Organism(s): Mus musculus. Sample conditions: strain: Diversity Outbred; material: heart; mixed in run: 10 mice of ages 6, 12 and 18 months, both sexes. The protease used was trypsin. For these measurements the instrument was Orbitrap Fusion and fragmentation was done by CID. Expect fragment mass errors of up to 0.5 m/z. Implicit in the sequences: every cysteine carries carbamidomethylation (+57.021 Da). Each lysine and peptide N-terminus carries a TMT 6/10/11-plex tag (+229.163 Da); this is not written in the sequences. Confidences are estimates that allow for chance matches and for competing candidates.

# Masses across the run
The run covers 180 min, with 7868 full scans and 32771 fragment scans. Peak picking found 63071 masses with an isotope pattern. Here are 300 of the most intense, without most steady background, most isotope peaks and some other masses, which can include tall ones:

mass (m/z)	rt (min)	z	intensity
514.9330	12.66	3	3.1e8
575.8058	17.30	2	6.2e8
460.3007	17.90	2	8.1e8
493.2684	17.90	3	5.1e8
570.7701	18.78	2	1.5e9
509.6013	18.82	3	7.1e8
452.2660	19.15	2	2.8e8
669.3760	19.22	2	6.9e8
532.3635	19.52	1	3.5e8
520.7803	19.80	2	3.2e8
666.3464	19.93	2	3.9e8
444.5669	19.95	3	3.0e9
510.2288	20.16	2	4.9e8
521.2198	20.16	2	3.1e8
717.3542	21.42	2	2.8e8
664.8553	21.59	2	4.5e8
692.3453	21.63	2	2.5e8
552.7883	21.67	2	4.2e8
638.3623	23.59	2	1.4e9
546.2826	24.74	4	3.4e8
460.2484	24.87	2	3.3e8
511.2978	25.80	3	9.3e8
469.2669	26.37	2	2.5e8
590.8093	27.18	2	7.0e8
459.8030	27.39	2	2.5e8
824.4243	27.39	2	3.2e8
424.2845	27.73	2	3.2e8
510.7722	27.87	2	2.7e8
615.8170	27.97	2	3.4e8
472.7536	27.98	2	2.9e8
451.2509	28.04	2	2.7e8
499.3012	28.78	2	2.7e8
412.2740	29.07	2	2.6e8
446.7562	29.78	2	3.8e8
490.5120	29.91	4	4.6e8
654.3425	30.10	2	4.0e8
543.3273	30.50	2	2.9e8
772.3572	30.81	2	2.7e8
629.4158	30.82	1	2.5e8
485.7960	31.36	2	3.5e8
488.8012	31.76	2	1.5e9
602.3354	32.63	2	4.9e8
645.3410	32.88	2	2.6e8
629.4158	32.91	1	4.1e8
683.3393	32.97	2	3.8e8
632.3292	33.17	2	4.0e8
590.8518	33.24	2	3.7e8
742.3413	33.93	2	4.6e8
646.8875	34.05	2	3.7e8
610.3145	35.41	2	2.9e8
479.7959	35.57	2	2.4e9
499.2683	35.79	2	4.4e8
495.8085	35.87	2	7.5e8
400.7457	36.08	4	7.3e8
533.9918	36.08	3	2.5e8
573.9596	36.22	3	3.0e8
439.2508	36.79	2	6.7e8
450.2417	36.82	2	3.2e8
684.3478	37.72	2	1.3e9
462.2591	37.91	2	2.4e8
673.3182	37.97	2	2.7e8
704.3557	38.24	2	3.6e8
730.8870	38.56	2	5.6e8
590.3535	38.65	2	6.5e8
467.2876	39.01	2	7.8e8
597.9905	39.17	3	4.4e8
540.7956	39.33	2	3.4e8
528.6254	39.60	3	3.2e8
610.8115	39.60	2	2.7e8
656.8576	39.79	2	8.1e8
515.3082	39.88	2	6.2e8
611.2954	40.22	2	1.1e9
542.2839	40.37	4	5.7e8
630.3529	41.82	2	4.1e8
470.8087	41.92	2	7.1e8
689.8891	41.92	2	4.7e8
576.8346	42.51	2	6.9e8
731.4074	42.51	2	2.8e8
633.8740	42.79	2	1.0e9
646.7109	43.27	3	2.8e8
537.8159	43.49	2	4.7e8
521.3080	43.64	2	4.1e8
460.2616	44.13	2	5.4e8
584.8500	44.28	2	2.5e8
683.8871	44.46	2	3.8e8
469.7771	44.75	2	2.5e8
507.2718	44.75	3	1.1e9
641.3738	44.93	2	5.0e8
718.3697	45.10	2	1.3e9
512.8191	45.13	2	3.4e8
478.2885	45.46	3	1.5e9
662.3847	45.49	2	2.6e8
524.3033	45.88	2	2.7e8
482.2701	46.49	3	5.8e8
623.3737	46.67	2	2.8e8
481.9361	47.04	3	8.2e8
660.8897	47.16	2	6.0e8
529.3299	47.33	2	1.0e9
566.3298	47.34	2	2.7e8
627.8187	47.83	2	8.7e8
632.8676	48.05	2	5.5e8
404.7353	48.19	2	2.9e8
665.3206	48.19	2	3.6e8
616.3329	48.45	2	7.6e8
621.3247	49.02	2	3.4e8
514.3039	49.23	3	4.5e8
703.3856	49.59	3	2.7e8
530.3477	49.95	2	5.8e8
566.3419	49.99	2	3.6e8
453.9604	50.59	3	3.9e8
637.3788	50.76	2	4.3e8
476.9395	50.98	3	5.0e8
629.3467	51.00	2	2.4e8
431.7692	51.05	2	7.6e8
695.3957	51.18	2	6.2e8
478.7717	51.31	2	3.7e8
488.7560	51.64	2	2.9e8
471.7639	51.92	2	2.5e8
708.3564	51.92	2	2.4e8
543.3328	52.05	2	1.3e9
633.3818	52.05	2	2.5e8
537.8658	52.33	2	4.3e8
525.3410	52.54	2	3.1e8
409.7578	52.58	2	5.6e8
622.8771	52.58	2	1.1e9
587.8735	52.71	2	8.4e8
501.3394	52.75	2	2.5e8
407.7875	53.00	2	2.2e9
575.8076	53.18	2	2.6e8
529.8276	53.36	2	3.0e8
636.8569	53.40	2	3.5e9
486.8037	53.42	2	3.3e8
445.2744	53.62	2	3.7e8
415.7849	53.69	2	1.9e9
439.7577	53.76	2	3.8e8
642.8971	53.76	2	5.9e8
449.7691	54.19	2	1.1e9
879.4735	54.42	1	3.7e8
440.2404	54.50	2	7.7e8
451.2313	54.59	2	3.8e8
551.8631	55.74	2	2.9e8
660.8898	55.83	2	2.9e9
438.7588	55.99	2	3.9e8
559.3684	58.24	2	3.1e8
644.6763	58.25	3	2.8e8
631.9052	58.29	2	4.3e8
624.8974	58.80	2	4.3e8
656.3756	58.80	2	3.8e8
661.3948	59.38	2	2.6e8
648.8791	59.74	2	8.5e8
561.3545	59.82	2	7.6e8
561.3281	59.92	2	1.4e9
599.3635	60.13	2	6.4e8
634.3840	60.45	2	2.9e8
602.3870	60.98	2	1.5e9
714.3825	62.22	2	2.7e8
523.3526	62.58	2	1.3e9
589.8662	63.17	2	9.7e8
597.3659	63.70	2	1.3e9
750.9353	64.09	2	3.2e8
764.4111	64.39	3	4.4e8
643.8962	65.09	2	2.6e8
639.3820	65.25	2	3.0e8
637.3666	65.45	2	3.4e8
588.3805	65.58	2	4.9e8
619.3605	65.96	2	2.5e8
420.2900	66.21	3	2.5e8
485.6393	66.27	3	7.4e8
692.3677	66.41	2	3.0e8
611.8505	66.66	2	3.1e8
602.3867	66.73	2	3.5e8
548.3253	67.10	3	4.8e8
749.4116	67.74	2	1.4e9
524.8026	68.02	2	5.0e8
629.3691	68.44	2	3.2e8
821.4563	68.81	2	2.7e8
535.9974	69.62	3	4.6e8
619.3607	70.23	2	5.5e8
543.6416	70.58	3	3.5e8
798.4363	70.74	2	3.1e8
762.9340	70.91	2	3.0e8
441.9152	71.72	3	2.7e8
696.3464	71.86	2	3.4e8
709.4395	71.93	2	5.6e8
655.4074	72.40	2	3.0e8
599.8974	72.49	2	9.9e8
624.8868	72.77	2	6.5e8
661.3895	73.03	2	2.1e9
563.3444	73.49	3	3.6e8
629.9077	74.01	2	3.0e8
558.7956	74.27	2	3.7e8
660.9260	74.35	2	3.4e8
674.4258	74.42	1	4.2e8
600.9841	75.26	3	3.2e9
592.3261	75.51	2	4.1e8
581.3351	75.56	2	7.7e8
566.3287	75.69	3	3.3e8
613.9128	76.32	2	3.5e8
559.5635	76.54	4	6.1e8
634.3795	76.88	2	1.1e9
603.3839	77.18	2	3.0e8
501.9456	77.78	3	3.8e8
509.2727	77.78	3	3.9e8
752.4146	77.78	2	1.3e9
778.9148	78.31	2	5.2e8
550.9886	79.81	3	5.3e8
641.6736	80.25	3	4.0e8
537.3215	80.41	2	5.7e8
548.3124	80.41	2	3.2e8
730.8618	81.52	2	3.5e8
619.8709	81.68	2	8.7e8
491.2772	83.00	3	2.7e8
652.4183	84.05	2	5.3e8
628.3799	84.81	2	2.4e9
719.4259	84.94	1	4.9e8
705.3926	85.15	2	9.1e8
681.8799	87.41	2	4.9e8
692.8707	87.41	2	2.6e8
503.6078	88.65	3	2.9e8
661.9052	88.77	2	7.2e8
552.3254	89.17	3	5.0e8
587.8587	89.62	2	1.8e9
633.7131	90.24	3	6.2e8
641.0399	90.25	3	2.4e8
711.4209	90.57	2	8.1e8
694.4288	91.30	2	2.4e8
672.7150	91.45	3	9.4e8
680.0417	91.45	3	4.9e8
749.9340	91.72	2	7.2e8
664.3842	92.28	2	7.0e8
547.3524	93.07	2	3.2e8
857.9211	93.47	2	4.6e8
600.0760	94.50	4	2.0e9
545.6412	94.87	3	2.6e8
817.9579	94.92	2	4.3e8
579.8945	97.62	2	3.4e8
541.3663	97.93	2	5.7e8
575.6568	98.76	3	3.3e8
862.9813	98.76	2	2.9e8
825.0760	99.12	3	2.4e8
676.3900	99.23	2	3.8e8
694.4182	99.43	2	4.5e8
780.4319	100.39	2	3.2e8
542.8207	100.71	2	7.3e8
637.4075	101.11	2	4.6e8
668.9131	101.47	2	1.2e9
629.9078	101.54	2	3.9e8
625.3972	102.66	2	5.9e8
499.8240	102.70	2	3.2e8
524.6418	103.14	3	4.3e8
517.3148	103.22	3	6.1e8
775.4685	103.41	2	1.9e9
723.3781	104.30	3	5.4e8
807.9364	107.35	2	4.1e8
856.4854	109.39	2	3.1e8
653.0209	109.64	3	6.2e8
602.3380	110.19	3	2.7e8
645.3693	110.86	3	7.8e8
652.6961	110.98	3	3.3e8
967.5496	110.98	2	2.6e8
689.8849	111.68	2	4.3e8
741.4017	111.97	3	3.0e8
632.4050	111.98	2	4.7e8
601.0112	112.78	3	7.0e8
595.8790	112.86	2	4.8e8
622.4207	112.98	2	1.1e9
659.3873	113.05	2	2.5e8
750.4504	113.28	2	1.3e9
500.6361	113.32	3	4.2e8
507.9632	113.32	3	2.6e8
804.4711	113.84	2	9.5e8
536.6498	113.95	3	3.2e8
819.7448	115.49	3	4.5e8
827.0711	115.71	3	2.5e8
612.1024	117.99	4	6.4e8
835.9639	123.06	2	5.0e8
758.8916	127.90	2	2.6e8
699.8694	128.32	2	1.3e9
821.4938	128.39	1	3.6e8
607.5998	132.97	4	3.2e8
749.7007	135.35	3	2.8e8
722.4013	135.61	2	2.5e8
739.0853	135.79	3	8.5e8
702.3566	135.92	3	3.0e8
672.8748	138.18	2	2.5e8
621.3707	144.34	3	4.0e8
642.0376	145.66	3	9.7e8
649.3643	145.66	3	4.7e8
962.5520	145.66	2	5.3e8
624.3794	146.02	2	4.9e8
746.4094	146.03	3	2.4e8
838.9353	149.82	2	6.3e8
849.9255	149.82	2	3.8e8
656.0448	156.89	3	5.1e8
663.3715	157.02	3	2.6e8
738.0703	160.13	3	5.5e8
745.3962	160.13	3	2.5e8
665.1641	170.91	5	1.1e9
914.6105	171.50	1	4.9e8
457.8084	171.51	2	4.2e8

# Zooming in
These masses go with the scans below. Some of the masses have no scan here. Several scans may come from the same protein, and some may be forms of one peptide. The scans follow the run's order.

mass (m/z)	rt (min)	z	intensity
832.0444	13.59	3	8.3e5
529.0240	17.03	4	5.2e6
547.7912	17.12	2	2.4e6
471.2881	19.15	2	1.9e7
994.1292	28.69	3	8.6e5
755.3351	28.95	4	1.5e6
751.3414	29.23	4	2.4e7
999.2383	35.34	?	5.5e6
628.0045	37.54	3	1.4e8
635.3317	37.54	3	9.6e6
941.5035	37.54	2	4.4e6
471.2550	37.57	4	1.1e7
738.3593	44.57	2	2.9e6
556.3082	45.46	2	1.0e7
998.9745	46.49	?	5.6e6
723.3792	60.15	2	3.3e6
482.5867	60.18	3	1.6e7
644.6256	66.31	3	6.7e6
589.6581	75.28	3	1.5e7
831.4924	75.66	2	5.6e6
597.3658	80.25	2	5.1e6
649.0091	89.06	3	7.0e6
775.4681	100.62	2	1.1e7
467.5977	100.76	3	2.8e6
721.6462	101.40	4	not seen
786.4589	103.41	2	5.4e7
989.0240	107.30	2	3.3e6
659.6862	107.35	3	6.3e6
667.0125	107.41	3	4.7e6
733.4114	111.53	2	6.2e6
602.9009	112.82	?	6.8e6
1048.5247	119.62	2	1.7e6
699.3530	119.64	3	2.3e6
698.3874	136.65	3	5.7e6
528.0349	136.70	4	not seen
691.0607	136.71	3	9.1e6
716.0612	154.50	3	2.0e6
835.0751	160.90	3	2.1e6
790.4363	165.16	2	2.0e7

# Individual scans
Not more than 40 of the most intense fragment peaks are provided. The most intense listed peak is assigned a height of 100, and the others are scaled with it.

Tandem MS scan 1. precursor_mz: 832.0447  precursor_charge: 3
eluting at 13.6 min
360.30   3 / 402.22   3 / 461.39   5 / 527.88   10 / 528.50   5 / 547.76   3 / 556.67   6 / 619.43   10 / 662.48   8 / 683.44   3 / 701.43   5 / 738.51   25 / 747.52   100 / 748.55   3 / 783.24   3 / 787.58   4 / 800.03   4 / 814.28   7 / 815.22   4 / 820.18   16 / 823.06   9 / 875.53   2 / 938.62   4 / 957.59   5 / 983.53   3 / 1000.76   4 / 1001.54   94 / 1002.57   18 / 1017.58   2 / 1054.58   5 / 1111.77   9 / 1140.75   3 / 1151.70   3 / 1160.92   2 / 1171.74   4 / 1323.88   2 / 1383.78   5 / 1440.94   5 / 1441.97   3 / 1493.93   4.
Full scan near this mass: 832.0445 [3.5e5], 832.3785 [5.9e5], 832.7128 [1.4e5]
Ion assignments: 360.30 y3, 461.39 y4, 619.43 y6, 787.58 y8, 957.59 y10, 1054.58 y11, 527.88 y11^2, 1111.77 y12, 556.67 y12^2, 1323.88 y14, 662.48 y14^2, 1493.93 y16, 747.52 y16^2, 402.22 b2, 701.43 b5, 1001.54 b8, 1171.74 b10, 1383.78 b12, 938.62 b18^2, 1017.58 b20^2, 738.51 y16-18^2, 983.53 b8-18, 1151.70 b23-18^2, 1002.57 b8 13C
Likeliest peptide: GDP(+15.99)GEDGQP(+15.99)GPDGPP(+15.99)GPAGTTGQR
Estimated confidence: uncertain
Protein: Collagen alpha-2(V) chain (Col5a2, Q3U962), if the peptide is right

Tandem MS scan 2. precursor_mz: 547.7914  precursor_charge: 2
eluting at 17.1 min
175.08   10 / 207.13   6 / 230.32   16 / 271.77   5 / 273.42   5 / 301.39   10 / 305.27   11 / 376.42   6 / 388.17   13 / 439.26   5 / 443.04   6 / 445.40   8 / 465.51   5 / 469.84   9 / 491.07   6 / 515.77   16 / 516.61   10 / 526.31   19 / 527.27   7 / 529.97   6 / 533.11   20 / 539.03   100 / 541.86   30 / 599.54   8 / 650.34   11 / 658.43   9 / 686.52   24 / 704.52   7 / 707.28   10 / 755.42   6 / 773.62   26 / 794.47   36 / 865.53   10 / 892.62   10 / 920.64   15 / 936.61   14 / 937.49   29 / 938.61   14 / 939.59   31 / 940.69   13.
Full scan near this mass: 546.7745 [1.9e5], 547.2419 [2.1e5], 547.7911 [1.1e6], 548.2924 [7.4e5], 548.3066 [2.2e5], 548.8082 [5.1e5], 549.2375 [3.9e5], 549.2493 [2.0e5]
Ion assignments: 175.08 y1, 650.34 y6, 707.28 y7, 794.47 y8, 301.39 b1, 388.17 b2, 445.40 b3, 599.54 b5, 686.52 b6, 773.62 b7, 920.64 b8, 305.27 y2-17, 755.42 b7-18, 273.42 a1, 658.43 a6, 539.03 precursor-18^2
Likeliest peptide: ASGPGSSFR
Estimated confidence: secure
Protein: Pregnancy zone protein (Pzp, Q61838)

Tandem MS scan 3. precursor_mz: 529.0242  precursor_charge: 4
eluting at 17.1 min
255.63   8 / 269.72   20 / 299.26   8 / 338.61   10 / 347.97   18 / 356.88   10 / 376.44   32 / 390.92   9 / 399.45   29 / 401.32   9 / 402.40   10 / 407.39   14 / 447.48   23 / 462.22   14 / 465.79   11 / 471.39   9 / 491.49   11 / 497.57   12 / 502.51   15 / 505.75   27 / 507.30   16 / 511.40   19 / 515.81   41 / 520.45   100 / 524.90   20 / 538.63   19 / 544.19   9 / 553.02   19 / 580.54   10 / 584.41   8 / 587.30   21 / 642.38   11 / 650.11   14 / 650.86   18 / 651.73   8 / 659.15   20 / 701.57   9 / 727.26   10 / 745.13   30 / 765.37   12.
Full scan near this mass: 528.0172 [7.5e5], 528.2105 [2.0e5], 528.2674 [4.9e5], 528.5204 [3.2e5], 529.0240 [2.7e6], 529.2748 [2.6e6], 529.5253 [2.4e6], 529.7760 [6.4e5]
Ion assignments: 376.44 y1, 447.48 y2, 584.41 y3, 505.75 y7^2, 587.30 y8^2, 701.57 y10^2, 745.13 y11^2, 401.32 b2, 356.88 b5^2, 407.39 b6^2, 471.39 b7^2, 553.02 b8^2, 659.15 b10^2, 524.90 precursor-18^4
Likeliest peptide: GNHSSTQYPDVNHAK
Estimated confidence: secure
Protein: Malate dehydrogenase, cytoplasmic (Mdh1, P14152)

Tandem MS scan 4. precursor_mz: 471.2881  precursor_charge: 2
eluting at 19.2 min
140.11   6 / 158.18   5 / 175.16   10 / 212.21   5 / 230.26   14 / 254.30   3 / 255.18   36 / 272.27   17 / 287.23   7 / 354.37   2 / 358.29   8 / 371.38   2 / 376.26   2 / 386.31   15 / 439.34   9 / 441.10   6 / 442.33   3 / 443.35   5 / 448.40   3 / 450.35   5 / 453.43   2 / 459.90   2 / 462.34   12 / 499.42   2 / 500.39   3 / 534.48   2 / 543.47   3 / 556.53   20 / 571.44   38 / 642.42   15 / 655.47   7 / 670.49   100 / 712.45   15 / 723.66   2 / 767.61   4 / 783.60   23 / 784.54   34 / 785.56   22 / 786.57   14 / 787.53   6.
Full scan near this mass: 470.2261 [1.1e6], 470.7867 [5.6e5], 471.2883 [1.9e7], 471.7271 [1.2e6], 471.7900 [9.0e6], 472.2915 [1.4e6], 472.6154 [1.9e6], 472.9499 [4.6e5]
Ion assignments: 175.16 y1, 272.27 y2, 371.38 y3, 499.42 y5, 556.53 y6, 655.47 y7, 287.23 b1, 386.31 b2, 443.35 b3, 500.39 b4, 571.44 b5, 670.49 b6, 767.61 b7, 158.18 y1-17, 254.30 y2-18, 255.18 y2-17, 354.37 y3-17, 358.29 a2, 543.47 a5, 462.34 precursor-18^2
Likeliest peptide: GVGGAVPR
Estimated confidence: secure
Protein: Solute carrier family 25 member 34 (Slc25a34, A2ADF7)

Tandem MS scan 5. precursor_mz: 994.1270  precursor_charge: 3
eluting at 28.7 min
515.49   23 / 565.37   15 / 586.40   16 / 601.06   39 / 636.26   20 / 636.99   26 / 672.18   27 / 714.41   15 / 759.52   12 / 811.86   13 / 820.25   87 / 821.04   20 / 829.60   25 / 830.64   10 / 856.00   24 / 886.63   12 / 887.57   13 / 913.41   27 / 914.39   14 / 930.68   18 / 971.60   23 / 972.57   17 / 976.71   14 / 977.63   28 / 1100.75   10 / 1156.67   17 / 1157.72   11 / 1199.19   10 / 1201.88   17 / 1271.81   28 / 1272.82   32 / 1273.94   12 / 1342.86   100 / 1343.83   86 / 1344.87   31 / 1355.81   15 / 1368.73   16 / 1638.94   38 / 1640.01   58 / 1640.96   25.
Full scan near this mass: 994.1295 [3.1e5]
Ion assignments: 515.49 y5, 586.40 y6, 714.41 y8, 971.60 y11, 1156.67 y14, 1355.81 y16, 1638.94 y19, 820.25 y19^2, 829.60 b7, 886.63 b8, 601.06 b12^2, 1271.81 b13, 1342.86 b14, 672.18 b14^2, 913.41 b19^2, 830.64 b7 13C, 972.57 y11 13C, 1157.72 y14 13C, 1343.83 b14 13C
Likeliest peptide: DEAAAAAGGEGAAAPGEQAGGAGAEGAAGGEPR
Estimated confidence: probable
Protein: Myristoylated alanine-rich C-kinase substrate (Marcks, P26645)

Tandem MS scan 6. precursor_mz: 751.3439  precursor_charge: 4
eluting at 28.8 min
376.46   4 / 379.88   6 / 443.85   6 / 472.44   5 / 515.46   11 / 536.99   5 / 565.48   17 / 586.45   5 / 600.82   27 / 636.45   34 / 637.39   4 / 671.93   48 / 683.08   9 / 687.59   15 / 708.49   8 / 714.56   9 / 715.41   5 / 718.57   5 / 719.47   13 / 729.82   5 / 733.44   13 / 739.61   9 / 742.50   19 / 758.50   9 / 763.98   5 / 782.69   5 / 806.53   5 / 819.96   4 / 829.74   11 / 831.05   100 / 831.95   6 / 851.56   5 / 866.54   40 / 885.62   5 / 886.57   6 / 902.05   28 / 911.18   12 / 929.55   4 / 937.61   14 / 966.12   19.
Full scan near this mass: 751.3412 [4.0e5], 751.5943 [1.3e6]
Ion assignments: 515.46 y5, 586.45 y6, 714.56 y8, 782.69 y18^2, 831.05 y19^2, 866.54 y20^2, 902.05 y21^2, 937.61 y22^2, 966.12 y23^2, 687.59 b5, 758.50 b6, 829.74 b7, 886.57 b8, 565.48 b11^2, 636.45 b13^2, 671.93 b14^2, 715.41 y8 13C
Likeliest peptide: DEAAAAAGGEGAAAPGEQAGGAGAEGAAGGEPR and a sodium ion in place of a proton (+21.982 Da), position not fixed by the fragments
Estimated confidence: uncertain
Protein: Myristoylated alanine-rich C-kinase substrate (Marcks, P26645), if the peptide is right

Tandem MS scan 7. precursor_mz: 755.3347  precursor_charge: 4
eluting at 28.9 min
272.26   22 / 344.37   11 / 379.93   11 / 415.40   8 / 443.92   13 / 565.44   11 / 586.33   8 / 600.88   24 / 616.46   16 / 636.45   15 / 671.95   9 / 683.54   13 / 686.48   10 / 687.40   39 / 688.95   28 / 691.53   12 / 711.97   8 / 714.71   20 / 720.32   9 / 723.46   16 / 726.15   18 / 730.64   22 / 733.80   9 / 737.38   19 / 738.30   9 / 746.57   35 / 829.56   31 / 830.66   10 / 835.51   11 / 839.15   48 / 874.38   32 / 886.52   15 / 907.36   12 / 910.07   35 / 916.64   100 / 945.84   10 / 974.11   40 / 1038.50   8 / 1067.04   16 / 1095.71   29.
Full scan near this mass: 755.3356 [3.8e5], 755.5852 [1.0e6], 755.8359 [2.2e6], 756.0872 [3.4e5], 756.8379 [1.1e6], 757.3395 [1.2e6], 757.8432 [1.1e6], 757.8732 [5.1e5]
Ion assignments: 272.26 y2, 586.33 y6, 839.15 y19^2, 874.38 y20^2, 910.07 y21^2, 945.84 y22^2, 974.11 y23^2, 1038.50 y24^2, 1067.04 y25^2, 1095.71 y26^2, 616.46 b4, 687.40 b5, 379.93 b6^2, 829.56 b7, 886.52 b8, 636.45 b13^2, 671.95 b14^2, 830.66 b7 13C
Likeliest peptide: DEAAAAAGGEGAAAPGEQAGGAGAEGAAGGEPR with a calcium ion in place of two protons (+37.947 Da) (unlocalised)
Estimated confidence: uncertain
Protein: Myristoylated alanine-rich C-kinase substrate (Marcks, P26645), if the peptide is right

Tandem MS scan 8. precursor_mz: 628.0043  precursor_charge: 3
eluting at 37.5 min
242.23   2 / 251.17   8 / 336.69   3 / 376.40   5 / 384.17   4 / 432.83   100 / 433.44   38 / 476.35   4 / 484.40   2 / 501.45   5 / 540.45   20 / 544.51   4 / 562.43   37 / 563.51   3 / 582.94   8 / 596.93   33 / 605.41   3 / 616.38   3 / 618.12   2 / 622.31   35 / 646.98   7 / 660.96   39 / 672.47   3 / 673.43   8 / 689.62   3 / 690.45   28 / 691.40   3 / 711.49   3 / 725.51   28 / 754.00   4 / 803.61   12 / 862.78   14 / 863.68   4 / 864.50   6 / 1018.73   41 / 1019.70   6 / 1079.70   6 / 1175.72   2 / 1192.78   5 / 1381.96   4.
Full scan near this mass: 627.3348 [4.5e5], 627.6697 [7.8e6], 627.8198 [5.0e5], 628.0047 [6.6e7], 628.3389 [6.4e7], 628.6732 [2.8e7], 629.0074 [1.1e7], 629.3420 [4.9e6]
Ion assignments: 376.40 y1, 433.44 y2, 562.43 y3, 690.45 y4, 803.61 y5, 1018.73 y7, 618.12 y9^2, 1381.96 y10, 501.45 b2, 251.17 b2^2, 864.50 b5, 432.83 b5^2, 476.35 b6^2, 1079.70 b7, 540.45 b7^2, 1192.78 b8, 596.93 b8^2, 660.96 b9^2, 725.51 b10^2, 754.00 b11^2, 544.51 y3-18, 672.47 y4-18, 673.43 y4-17, 484.40 b2-17, 1175.72 b8-17, 622.31 precursor-18^3, 563.51 y3 13C, 1019.70 y7 13C
Likeliest peptide: RDFTDSQLQEGK
Estimated confidence: secure
Protein: Transgelin (Tagln, P37804)

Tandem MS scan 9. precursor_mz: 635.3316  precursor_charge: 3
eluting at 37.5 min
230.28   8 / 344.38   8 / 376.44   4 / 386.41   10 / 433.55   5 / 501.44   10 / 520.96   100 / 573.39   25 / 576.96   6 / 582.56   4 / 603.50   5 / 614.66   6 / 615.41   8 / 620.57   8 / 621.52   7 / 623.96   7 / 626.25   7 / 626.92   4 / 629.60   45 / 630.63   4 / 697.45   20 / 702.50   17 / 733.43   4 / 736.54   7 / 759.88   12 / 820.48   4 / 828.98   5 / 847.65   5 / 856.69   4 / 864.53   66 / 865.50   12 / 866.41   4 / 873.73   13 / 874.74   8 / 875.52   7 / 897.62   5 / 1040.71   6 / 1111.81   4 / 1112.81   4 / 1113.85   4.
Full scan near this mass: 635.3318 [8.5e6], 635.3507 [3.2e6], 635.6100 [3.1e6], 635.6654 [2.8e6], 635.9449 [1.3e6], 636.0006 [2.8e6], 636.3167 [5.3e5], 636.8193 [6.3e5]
Ion assignments: no ion series assigned
Likeliest peptide: no confident match

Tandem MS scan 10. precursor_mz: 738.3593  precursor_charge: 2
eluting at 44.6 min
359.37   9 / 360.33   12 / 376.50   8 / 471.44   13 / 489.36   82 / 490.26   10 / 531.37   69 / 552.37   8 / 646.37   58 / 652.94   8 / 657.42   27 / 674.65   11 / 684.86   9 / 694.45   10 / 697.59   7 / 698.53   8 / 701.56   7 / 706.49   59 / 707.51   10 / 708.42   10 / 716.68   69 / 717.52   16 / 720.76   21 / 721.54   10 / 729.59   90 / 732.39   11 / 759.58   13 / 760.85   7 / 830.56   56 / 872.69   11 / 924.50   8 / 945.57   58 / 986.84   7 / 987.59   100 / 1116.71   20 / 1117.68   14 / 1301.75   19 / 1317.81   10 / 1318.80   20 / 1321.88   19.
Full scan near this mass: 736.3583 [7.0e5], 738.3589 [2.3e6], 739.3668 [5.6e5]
Ion assignments: 360.33 y3, 489.36 y4, 717.52 y6, 830.56 y7, 945.57 y8, 1117.68 y10, 359.37 b1, 531.37 b3, 646.37 b4, 759.58 b5, 872.69 b6, 987.59 b7, 1116.71 b8, 1301.75 b10, 471.44 y4-18, 729.59 precursor-18^2, 490.26 y4 13C
Likeliest peptide: EGN(+0.98)DILDEANR
Estimated confidence: secure
Protein: Laminin subunit alpha-2 (Lama2, Q60675)

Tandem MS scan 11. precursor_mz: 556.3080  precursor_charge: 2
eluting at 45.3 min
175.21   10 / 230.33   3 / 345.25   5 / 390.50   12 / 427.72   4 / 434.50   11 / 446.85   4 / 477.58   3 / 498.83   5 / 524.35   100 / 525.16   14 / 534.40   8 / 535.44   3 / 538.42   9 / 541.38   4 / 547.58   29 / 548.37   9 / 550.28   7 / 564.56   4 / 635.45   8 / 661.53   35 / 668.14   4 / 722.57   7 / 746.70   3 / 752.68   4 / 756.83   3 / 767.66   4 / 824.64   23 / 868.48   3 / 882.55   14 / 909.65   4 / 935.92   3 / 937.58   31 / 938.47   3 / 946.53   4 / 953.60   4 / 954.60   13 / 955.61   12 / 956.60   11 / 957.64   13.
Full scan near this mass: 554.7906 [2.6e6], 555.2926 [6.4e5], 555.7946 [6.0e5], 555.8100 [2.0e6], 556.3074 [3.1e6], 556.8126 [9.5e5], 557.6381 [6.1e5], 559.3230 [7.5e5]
Ion assignments: 175.21 y1, 564.56 y4, 635.45 y5, 722.57 y6, 390.50 b1, 548.37 b3, 661.53 b4, 824.64 b5, 937.58 b6, 909.65 a6, 547.58 precursor-18^2, 938.47 b6 13C
Likeliest peptide: CSALYLR
Estimated confidence: secure
Protein: Glycerol-3-phosphate phosphatase (Pgp, Q8CHP8)

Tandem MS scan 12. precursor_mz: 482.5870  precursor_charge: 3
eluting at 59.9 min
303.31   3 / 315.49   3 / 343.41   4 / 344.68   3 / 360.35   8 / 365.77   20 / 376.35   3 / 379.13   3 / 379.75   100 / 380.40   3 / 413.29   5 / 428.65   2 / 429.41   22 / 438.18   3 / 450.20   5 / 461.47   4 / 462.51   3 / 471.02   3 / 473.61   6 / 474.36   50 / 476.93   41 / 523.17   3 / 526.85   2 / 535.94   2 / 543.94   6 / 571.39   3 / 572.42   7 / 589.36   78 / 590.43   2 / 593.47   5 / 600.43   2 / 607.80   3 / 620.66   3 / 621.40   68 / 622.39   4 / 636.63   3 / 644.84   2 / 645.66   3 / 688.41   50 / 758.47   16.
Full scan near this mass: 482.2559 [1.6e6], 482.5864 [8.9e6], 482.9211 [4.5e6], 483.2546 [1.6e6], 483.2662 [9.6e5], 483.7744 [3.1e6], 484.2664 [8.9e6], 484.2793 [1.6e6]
Ion assignments: 303.31 y3, 360.35 y4, 589.36 y6, 688.41 y7, 413.29 y8^2, 343.41 b1, 621.40 b3, 758.47 b4, 379.75 b4^2, 429.41 b5^2, 593.47 a3, 474.36 y5 or b2, 476.93 precursor-18^3, 590.43 y6 13C, 622.39 b3 13C
Likeliest peptide: LMFHVDNGAGR
Estimated confidence: secure
Protein: Laminin subunit alpha-2 (Lama2, Q60675)

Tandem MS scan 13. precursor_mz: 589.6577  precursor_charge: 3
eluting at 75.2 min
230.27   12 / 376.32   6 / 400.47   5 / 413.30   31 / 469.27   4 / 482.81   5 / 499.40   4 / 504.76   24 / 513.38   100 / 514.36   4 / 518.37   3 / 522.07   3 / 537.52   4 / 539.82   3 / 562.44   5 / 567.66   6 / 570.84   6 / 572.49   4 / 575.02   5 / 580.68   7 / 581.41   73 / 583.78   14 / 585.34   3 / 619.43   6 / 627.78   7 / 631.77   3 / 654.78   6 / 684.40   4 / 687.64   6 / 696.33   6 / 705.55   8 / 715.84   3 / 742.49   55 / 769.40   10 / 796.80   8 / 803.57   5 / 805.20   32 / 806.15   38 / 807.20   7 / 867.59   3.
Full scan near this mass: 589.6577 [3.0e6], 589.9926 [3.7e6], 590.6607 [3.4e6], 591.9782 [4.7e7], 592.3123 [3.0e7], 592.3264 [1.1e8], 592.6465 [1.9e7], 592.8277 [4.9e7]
Ion assignments: 376.32 y1, 619.43 y3, 803.57 y5, 513.38 y7^2, 570.84 y8^2, 684.40 y10^2, 400.47 b2, 499.40 b3, 742.49 b5, 482.81 b7^2, 518.37 b8^2, 575.02 b9^2, 504.76 y7-17^2 or y7-18^2, 583.78 precursor-18^3
Likeliest peptide: GLVQDAEAINEK with a sodium ion in place of a proton (+21.982 Da); the site is not settled
Estimated confidence: probable
Protein: Laminin subunit alpha-2 (Lama2, Q60675)

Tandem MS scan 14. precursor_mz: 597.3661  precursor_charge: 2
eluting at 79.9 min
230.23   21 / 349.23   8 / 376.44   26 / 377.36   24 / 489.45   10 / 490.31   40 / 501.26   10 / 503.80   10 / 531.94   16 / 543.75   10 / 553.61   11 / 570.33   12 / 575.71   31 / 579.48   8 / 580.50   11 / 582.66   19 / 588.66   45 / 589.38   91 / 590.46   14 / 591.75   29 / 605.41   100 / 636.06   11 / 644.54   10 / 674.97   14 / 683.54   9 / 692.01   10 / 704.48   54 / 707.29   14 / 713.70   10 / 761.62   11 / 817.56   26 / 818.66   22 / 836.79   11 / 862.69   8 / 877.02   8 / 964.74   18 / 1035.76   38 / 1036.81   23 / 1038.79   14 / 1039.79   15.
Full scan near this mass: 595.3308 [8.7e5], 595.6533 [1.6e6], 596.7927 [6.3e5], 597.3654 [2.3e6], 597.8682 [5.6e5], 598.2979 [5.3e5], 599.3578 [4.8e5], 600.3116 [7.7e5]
Ion assignments: 376.44 y1, 704.48 y5, 817.56 y6, 761.62 b5, 349.23 a1, 575.71 a3, 490.31 y3 or b2, 588.66 precursor-18^2
Likeliest peptide: M(+15.99)LLTGGK
Estimated confidence: favoured
Other candidates: TIM(+15.99)IGGK - outside chance
Protein: Protein TANC2 (Tanc2, A2A690), if the peptide is right

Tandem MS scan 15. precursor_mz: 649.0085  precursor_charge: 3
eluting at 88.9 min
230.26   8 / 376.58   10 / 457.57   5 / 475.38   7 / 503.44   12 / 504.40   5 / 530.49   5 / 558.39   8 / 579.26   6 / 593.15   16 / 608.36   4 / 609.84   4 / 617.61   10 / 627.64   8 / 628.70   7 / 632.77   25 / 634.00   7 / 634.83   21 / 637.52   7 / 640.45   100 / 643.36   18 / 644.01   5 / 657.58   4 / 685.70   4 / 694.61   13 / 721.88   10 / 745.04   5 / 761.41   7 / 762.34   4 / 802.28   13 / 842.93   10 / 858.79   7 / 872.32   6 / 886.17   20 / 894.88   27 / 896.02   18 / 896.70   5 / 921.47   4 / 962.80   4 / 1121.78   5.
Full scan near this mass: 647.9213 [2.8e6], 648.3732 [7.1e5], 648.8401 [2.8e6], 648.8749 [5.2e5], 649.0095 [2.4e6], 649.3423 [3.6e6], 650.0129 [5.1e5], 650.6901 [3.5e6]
Ion assignments: 503.44 y5, 761.41 y7, 694.61 y13^2, 745.04 y14^2, 802.28 y15^2, 457.57 b2, 558.39 b3, 962.80 b7, 593.15 b9^2, 657.58 b10^2, 721.88 b11^2, 842.93 b14^2, 886.17 b15^2, 530.49 a3, 643.36 precursor-18^3, 504.40 y5 13C, 762.34 y7 13C
Likeliest peptide: LNTPPPLAEEEGLASR and a sodium ion in place of a proton (+21.982 Da), position not fixed by the fragments
Estimated confidence: uncertain
Protein: Ankyrin-1 (Ank1, Q02357), if the peptide is right

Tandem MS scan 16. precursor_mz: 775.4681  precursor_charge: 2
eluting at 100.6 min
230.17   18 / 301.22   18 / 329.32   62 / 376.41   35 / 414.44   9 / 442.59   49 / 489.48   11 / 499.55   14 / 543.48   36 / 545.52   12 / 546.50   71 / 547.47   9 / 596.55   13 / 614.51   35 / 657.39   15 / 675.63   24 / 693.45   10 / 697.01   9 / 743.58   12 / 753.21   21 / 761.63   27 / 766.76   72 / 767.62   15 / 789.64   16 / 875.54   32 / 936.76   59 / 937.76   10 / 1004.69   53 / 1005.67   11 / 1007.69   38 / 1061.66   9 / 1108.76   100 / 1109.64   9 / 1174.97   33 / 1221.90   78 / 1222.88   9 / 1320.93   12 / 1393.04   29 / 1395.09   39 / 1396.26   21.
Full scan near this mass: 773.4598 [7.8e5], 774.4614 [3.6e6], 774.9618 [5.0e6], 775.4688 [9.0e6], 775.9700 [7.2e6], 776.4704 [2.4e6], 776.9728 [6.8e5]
Ion assignments: 376.41 y1, 489.48 y2, 546.50 y3, 675.63 y4, 789.64 y5, 936.76 y6, 1007.69 y7, 1108.76 y8, 1221.90 y9, 329.32 b1, 442.59 b2, 543.48 b3, 614.51 b4, 761.63 b5, 875.54 b6, 1004.69 b7, 1061.66 b8, 596.55 b4-18, 743.58 b5-18, 301.22 a1, 414.44 a2, 766.76 precursor-18^2, 547.47 y3 13C, 937.76 y6 13C, 1005.67 b7 13C, 1109.64 y8 13C, 1222.88 y9 13C
Likeliest peptide: VITAFNEGLK
Estimated confidence: secure
Protein: Hemoglobin subunit beta-2 (Hbb-b2, P02089) (or a close relative)

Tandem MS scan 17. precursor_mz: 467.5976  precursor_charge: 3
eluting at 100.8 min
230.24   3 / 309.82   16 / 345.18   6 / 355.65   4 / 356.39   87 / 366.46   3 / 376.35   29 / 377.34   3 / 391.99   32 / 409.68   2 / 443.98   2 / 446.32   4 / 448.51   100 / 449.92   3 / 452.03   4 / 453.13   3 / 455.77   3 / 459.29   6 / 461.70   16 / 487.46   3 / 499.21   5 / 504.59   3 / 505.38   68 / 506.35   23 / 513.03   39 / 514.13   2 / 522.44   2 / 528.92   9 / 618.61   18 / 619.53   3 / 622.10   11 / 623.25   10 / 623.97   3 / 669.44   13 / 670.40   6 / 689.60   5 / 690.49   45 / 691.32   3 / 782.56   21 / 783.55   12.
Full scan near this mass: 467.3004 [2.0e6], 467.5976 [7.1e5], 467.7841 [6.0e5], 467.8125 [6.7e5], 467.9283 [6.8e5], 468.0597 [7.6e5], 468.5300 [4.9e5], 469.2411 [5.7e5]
Ion assignments: 376.35 y1, 618.61 y3, 309.82 y3^2, 513.03 y6^2, 448.51 b5^2 or y5^2, 505.38 y2 or b2, 461.70 precursor-18^3, 619.53 y3 13C
Likeliest peptide: FQDYIEK
Estimated confidence: probable
Protein: Constitutive coactivator of PPAR-gamma-like protein 1 (FAM120A, Q6A0A9)

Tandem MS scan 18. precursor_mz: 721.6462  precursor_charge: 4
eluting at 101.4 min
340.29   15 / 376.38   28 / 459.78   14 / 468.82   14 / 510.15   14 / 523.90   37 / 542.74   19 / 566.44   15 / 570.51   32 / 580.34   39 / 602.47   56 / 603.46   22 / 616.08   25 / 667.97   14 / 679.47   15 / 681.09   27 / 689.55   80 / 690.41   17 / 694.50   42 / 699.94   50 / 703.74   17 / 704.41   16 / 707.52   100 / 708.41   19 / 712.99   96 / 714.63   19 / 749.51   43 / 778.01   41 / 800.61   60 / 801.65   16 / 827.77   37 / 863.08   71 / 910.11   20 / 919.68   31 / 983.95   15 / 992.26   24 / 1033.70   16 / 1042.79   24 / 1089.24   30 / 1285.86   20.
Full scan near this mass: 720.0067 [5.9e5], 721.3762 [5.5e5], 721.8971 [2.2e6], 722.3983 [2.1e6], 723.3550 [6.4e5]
Ion assignments: 376.38 y1, 602.47 y3, 800.61 y5, 778.01 y11^2, 827.77 y12^2, 863.08 y13^2, 919.68 y14^2, 983.95 y15^2, 1089.24 y17^2, 570.51 b3, 707.52 b4, 459.78 b6^2, 523.90 b7^2, 580.34 b8^2, 616.08 b9^2, 992.26 b15^2, 1042.79 b16^2, 689.55 b4-18, 1033.70 b16-18^2, 603.46 y3 13C, 690.41 b4-18 13C, 708.41 b4 13C, 801.65 y5 13C
Likeliest peptide: QVIHPNQIAVVQEQFTPTPEK and a sodium ion in place of a proton (+21.982 Da), position not fixed by the fragments
Estimated confidence: probable
Protein: Citramalyl-CoA lyase, mitochondrial (Clybl, Q8R4N0)

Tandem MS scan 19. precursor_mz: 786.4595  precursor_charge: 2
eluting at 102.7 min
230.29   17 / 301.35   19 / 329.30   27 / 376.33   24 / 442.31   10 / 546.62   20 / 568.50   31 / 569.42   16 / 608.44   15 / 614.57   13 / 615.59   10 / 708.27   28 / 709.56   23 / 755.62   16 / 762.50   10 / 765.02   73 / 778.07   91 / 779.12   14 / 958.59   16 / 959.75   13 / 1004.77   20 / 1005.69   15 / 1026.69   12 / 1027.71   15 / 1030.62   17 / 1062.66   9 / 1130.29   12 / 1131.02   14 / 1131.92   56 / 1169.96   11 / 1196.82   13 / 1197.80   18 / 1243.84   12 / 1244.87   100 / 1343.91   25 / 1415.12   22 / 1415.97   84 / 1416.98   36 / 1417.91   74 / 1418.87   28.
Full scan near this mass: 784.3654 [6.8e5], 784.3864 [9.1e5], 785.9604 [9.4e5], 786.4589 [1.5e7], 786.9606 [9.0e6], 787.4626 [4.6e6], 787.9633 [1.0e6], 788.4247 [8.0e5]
Against scan 16, the neutral mass is about 21.98 Da heavier. Shared peaks include scan 16's b1, b2, b4, y1 and y3. Moved by the same mass: scan 16's b7 to 1026.69, y6 to 958.59, y9 to 1243.84.
Ion assignments: 376.33 y1, 546.62 y3, 958.59 y6, 1243.84 y9, 329.30 b1, 442.31 b2, 614.57 b4, 1026.69 b7, 1196.82 b9, 301.35 a1
Likeliest peptide: VITAFNEGLK with a sodium ion in place of a proton (+21.982 Da) (unlocalised)
Estimated confidence: probable
Protein: Hemoglobin subunit beta-2 (Hbb-b2, P02089) (or a close relative)

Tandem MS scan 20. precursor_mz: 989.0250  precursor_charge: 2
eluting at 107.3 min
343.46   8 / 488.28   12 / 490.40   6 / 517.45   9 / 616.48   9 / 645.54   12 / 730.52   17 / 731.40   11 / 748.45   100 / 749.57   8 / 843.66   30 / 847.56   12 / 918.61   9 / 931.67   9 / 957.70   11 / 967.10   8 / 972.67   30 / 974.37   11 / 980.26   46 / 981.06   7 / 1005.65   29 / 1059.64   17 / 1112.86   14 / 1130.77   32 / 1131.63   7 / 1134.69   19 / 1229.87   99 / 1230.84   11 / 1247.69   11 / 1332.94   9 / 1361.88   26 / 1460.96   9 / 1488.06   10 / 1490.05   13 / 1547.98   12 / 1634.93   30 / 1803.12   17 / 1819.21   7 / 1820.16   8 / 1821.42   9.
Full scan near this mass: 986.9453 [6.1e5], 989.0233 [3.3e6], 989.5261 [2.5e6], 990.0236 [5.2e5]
Ion assignments: 488.28 y4, 748.45 y6, 847.56 y7, 918.61 y8, 1005.65 y9, 1134.69 y10, 1247.69 y11, 1361.88 y12, 1460.96 y13, 1547.98 y14, 1634.93 y15, 343.46 b1, 517.45 b3, 616.48 b4, 730.52 b5, 843.66 b6, 972.67 b7, 1059.64 b8, 1130.77 b9, 1229.87 b10, 1490.05 b12, 1803.12 b15, 1112.86 b9-18, 980.26 precursor-18^2, 749.57 y6 13C, 1131.63 b9 13C, 1230.84 b10 13C
Likeliest peptide: LSSVNLESAVPYPTDR
Estimated confidence: secure
Protein: Laminin subunit alpha-2 (Lama2, Q60675)

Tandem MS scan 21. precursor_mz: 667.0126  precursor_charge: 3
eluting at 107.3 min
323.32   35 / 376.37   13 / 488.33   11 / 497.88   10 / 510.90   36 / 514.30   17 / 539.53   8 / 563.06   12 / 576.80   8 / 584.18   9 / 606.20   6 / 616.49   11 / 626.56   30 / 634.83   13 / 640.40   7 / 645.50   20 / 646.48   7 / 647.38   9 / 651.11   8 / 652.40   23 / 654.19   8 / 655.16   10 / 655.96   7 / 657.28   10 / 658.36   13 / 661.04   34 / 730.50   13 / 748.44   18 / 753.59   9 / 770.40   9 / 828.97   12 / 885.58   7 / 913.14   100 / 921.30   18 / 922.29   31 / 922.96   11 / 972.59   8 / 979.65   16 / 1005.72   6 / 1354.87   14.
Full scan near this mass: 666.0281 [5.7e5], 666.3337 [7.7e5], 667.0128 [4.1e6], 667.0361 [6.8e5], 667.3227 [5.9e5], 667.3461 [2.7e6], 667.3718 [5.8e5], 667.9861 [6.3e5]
Ion assignments: 488.33 y4, 748.44 y6, 1005.72 y9, 828.97 y15^2, 616.49 b4, 730.50 b5, 497.88 b7^2, 576.80 b9^2, 913.14 b15^2, 626.56 b10^2 or y11-18^2, 661.04 precursor-18^3
Likeliest peptide: LSSVNLESAVPYPTDR with a sodium ion in place of a proton (+21.982 Da) (unlocalised)
Estimated confidence: uncertain
Protein: Laminin subunit alpha-2 (Lama2, Q60675), if the peptide is right

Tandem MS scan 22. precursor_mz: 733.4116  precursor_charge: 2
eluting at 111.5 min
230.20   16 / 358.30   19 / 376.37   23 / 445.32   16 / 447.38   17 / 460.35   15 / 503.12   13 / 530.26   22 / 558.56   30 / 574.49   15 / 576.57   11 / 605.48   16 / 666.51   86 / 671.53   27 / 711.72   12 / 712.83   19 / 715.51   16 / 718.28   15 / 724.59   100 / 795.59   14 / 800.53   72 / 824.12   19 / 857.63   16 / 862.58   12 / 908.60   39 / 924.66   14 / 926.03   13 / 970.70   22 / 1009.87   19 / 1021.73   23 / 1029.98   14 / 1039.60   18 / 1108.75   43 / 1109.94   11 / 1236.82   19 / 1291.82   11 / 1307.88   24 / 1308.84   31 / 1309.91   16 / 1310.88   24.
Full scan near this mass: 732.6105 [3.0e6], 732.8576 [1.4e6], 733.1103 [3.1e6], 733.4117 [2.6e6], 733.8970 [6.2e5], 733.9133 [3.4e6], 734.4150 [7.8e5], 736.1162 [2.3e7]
Ion assignments: 666.51 y6, 795.59 y7, 908.60 y8, 1021.73 y9, 1108.75 y10, 358.30 b1, 445.32 b2, 558.56 b3, 671.53 b4, 800.53 b5, 857.63 b6, 970.70 b7, 1291.82 b10, 724.59 precursor-18^2, 1109.94 y10 13C
Likeliest peptide: QSILEGLSFSR
Estimated confidence: secure
Protein: Constitutive coactivator of PPAR-gamma-like protein 1 (FAM120A, Q6A0A9)

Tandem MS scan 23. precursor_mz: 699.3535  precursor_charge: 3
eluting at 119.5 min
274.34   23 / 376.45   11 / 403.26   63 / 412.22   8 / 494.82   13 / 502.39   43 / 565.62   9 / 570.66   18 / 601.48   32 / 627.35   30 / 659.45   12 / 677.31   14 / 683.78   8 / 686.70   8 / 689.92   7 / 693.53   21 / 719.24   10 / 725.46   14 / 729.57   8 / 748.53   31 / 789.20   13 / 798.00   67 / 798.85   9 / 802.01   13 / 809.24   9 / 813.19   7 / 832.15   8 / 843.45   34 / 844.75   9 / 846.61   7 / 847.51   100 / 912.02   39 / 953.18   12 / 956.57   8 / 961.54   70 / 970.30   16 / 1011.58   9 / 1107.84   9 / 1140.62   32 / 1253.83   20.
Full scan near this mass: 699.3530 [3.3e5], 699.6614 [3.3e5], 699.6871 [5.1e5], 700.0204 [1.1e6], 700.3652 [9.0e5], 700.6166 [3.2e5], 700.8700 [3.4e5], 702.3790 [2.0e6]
Ion assignments: 274.34 y2, 403.26 y3, 502.39 y4, 601.48 y5, 729.57 y6, 843.45 y7, 956.57 y8, 1011.58 b7, 1140.62 b8, 570.66 b8^2, 1253.83 b9, 627.35 b9^2, 748.53 b11^2, 798.00 b12^2, 847.51 b13^2, 912.02 b14^2, 961.54 b15^2, 789.20 b12-18^2, 693.53 precursor-18^3
Likeliest peptide: MGLDYSDEINQVVEVR
Estimated confidence: secure
Protein: Pregnancy zone protein (Pzp, Q61838)

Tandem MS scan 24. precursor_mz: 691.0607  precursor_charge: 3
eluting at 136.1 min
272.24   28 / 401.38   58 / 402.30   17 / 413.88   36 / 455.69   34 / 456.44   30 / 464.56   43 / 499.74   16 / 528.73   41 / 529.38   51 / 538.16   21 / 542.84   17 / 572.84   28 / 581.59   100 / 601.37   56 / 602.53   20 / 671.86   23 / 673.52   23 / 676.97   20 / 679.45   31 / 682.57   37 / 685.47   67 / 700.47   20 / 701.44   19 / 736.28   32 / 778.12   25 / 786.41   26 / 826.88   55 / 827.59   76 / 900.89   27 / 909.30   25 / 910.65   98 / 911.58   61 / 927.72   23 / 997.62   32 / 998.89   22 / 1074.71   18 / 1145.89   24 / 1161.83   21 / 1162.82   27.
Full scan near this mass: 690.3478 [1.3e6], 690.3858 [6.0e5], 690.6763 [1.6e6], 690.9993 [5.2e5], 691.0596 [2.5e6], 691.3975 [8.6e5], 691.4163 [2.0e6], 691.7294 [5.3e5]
Ion assignments: 272.24 y2, 401.38 y3, 601.37 y5, 700.47 y6, 910.65 y8, 455.69 y8^2, 997.62 y9, 499.74 y9^2, 456.44 b2, 927.72 b7, 464.56 b7^2, 1074.71 b8, 538.16 b8^2, 1161.83 b9, 581.59 b9^2, 736.28 b12^2, 786.41 b13^2, 900.89 b15^2, 685.47 precursor-18^3, 402.30 y3 13C, 602.53 y5 13C, 911.58 y8 13C
Likeliest peptide: LLGNQATFSPIVTVEPR
Estimated confidence: secure
Protein: Ankyrin-1 (Ank1, Q02357)

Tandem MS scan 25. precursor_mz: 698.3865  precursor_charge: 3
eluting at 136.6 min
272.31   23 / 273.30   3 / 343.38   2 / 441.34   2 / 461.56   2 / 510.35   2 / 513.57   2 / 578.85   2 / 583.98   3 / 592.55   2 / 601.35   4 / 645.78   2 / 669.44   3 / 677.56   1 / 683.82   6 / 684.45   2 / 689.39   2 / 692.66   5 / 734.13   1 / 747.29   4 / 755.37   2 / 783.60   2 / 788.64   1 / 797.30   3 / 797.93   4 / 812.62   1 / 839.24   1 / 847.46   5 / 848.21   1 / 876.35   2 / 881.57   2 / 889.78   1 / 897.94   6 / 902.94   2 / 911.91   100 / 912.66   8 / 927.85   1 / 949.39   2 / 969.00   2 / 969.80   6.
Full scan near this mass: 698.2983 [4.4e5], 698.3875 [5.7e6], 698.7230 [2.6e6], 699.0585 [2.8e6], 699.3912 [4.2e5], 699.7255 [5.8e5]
Ion assignments: 272.31 y2, 583.98 y10^2, 343.38 b1, 755.37 b5, 911.91 b15^2, 692.66 precursor-18^3
Likeliest peptide: LLGNQATFSPIVTVEPR with a sodium ion in place of a proton (+21.982 Da) (unlocalised)
Estimated confidence: outside chance
Protein: Ankyrin-1 (Ank1, Q02357), if the peptide is right

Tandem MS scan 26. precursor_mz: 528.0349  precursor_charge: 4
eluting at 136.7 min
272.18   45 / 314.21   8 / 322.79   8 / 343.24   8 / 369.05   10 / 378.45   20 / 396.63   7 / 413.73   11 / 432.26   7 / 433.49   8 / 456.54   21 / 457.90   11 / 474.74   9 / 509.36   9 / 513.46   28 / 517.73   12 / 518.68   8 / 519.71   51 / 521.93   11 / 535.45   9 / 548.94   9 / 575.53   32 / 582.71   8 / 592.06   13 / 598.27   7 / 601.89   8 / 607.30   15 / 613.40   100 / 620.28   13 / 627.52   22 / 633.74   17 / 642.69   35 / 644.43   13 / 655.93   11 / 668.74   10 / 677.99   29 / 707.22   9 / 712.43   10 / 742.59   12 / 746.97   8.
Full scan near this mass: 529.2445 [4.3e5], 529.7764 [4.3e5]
Relative to scan 24, this peptide measures about 37.95 Da heavier. The peaks in common include scan 24's b2 and y2. Shifted by that mass, divided by the ion's charge: scan 24's y8^2 to 474.74.
Ion assignments: 272.18 y2, 474.74 y8^2, 592.06 y10^2, 642.69 y11^2, 343.24 b1, 456.54 b2, 513.46 b3, 627.52 b4
Likeliest peptide: LLGNQATFSPIVTVEPR plus a calcium ion in place of two protons (+37.947 Da), site not determined
Estimated confidence: probable
Protein: Ankyrin-1 (Ank1, Q02357)

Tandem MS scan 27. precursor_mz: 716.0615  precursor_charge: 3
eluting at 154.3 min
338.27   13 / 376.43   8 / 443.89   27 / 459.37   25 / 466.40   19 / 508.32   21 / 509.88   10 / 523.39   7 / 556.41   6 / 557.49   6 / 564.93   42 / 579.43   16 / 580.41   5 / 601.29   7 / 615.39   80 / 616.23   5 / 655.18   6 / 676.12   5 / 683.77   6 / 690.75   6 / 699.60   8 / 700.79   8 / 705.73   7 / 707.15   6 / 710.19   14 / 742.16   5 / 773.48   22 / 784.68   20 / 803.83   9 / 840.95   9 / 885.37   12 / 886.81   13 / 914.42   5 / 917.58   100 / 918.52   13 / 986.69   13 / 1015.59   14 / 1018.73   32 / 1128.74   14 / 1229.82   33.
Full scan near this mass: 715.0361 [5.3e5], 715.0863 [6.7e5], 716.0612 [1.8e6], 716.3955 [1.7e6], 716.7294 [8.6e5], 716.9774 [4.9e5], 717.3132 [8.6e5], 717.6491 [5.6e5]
Ion assignments: 338.27 y2, 466.40 y3, 579.43 y4, 917.58 y7, 459.37 y7^2, 1018.73 y8, 509.88 y8^2, 773.48 b5, 443.89 b6^2, 1015.59 b7, 1128.74 b8, 564.93 b8^2, 1229.82 b9, 615.39 b9^2, 784.68 b12^2, 840.95 b13^2, 986.69 b15^2, 655.18 b10-18^2, 710.19 precursor-18^3, 580.41 y4 13C, 918.52 y7 13C
Likeliest peptide: ESPMVLELTPQIIQYR
Estimated confidence: secure
Protein: Transcription termination factor 2, mitochondrial (Mterf2, Q8BKY8)

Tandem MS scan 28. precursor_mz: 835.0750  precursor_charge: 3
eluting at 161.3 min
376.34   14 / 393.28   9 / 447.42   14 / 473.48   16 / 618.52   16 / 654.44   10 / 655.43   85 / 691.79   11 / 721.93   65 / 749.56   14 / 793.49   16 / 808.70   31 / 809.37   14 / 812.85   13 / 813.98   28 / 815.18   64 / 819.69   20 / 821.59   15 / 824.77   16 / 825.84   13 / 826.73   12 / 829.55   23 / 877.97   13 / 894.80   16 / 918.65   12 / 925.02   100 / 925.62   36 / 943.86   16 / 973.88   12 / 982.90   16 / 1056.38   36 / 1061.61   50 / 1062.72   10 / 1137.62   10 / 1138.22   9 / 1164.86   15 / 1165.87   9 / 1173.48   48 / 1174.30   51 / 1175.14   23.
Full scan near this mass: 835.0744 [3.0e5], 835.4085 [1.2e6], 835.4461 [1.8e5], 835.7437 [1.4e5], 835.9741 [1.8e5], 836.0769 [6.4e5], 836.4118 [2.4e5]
Ion assignments: no ion series assigned
Likeliest peptide: none found

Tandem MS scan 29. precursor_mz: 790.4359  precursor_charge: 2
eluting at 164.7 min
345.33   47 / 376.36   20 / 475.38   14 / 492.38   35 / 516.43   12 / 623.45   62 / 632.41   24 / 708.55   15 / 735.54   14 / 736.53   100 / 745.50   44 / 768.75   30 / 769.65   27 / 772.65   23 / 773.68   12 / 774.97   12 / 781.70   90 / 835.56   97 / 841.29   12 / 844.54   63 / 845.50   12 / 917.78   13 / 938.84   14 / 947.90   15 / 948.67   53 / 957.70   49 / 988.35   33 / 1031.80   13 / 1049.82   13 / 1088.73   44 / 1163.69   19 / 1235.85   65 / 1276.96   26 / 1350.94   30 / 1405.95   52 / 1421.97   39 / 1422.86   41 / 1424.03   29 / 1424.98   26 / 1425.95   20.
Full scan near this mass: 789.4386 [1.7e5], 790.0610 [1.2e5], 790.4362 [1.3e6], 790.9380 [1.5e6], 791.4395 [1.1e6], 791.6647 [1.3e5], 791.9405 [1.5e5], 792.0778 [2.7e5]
Ion assignments: 632.41 y5, 745.50 y6, 844.54 y7, 957.70 y8, 1088.73 y9, 1235.85 y10, 345.33 b1, 492.38 b2, 623.45 b3, 736.53 b4, 835.56 b5, 948.67 b6, 1049.82 b7, 1163.69 b8, 1276.96 b9, 1405.95 b10, 475.38 b2-17, 1031.80 b7-18, 708.55 a4, 781.70 precursor-18^2, 845.50 y7 13C
Likeliest peptide: DFMIVLTNLER
Estimated confidence: secure
Protein: Laminin subunit alpha-2 (Lama2, Q60675)

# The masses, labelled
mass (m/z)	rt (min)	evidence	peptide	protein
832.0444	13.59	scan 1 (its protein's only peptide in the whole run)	GDP(+15.99)GEDGQP(+15.99)GPDGPP(+15.99)GPAGTTGQR (only a guess)	Col5a2, if the peptide is right (rests on one peptide)
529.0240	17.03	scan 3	GNHSSTQYPDVNHAK	Mdh1
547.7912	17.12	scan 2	ASGPGSSFR	Pzp
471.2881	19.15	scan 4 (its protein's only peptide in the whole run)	GVGGAVPR	Slc25a34 (rests on one peptide)
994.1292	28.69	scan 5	DEAAAAAGGEGAAAPGEQAGGAGAEGAAGGEPR	Marcks
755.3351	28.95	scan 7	DEAAAAAGGEGAAAPGEQAGGAGAEGAAGGEPR and a calcium ion in place of two protons (+37.947 Da), position not fixed by the fragments (only a guess)	Marcks, if the peptide is right
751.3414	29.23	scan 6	DEAAAAAGGEGAAAPGEQAGGAGAEGAAGGEPR, carrying a sodium ion in place of a proton (+21.982 Da) at an undetermined site (only a guess)	Marcks, if the peptide is right
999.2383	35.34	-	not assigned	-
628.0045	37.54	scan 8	RDFTDSQLQEGK	Tagln
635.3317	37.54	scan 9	not assigned	-
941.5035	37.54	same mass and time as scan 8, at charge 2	RDFTDSQLQEGK	Tagln
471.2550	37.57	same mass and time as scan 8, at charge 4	RDFTDSQLQEGK	Tagln
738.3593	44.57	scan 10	EGN(+0.98)DILDEANR	Lama2
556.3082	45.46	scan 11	CSALYLR	Pgp
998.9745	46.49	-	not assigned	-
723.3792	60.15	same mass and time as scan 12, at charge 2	LMFHVDNGAGR	Lama2
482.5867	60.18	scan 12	LMFHVDNGAGR	Lama2
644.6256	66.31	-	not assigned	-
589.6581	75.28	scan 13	GLVQDAEAINEK with a sodium ion in place of a proton (+21.982 Da) (unlocalised)	Lama2
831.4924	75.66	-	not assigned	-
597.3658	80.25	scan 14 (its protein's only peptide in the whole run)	M(+15.99)LLTGGK (uncertain)	Tanc2, if the peptide is right (rests on one peptide)
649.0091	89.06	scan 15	LNTPPPLAEEEGLASR + a sodium ion in place of a proton (+21.982 Da) (site open) (only a guess)	Ank1, if the peptide is right
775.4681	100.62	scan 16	VITAFNEGLK	Hbb-b2 (or a close relative)
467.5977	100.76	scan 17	FQDYIEK	FAM120A
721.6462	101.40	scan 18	QVIHPNQIAVVQEQFTPTPEK with a sodium ion in place of a proton (+21.982 Da); the site is not settled	Clybl
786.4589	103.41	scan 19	VITAFNEGLK, carrying a sodium ion in place of a proton (+21.982 Da) at an undetermined site	Hbb-b2 (or a close relative)
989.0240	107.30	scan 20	LSSVNLESAVPYPTDR	Lama2
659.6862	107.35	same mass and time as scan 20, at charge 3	LSSVNLESAVPYPTDR	Lama2
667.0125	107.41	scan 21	LSSVNLESAVPYPTDR + a sodium ion in place of a proton (+21.982 Da) (site open) (only a guess)	Lama2, if the peptide is right
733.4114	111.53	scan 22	QSILEGLSFSR	FAM120A
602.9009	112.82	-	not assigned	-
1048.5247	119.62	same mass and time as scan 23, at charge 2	MGLDYSDEINQVVEVR	Pzp
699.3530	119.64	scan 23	MGLDYSDEINQVVEVR	Pzp
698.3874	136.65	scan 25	LLGNQATFSPIVTVEPR + a sodium ion in place of a proton (+21.982 Da) (site open) (only a guess)	Ank1, if the peptide is right
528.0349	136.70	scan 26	LLGNQATFSPIVTVEPR + a calcium ion in place of two protons (+37.947 Da) (site open)	Ank1
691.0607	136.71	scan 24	LLGNQATFSPIVTVEPR	Ank1
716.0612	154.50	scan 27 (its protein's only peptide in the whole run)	ESPMVLELTPQIIQYR	Mterf2 (rests on one peptide)
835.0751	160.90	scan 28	not assigned	-
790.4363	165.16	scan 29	DFMIVLTNLER	Lama2

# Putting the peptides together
- Scans 2 and 23: 2 peptides of Pregnancy zone protein (Pzp, Q61838). These scans cover residues 710-718 and 725-740 of its 1495 residues.
- Scans 10, 12, 13, 20 and 29: 5 peptides of Laminin subunit alpha-2 (Lama2, Q60675). These scans cover residues 669-679, 696-711, 1680-1691, 1830-1840 and 2993-3003 of its 3118 residues. Scan 21 may belong here too.
- Scans 17 and 22: 2 peptides of Constitutive coactivator of PPAR-gamma-like protein 1 (FAM120A, Q6A0A9). These scans cover residues 6-12 and 838-848 of its 1112 residues.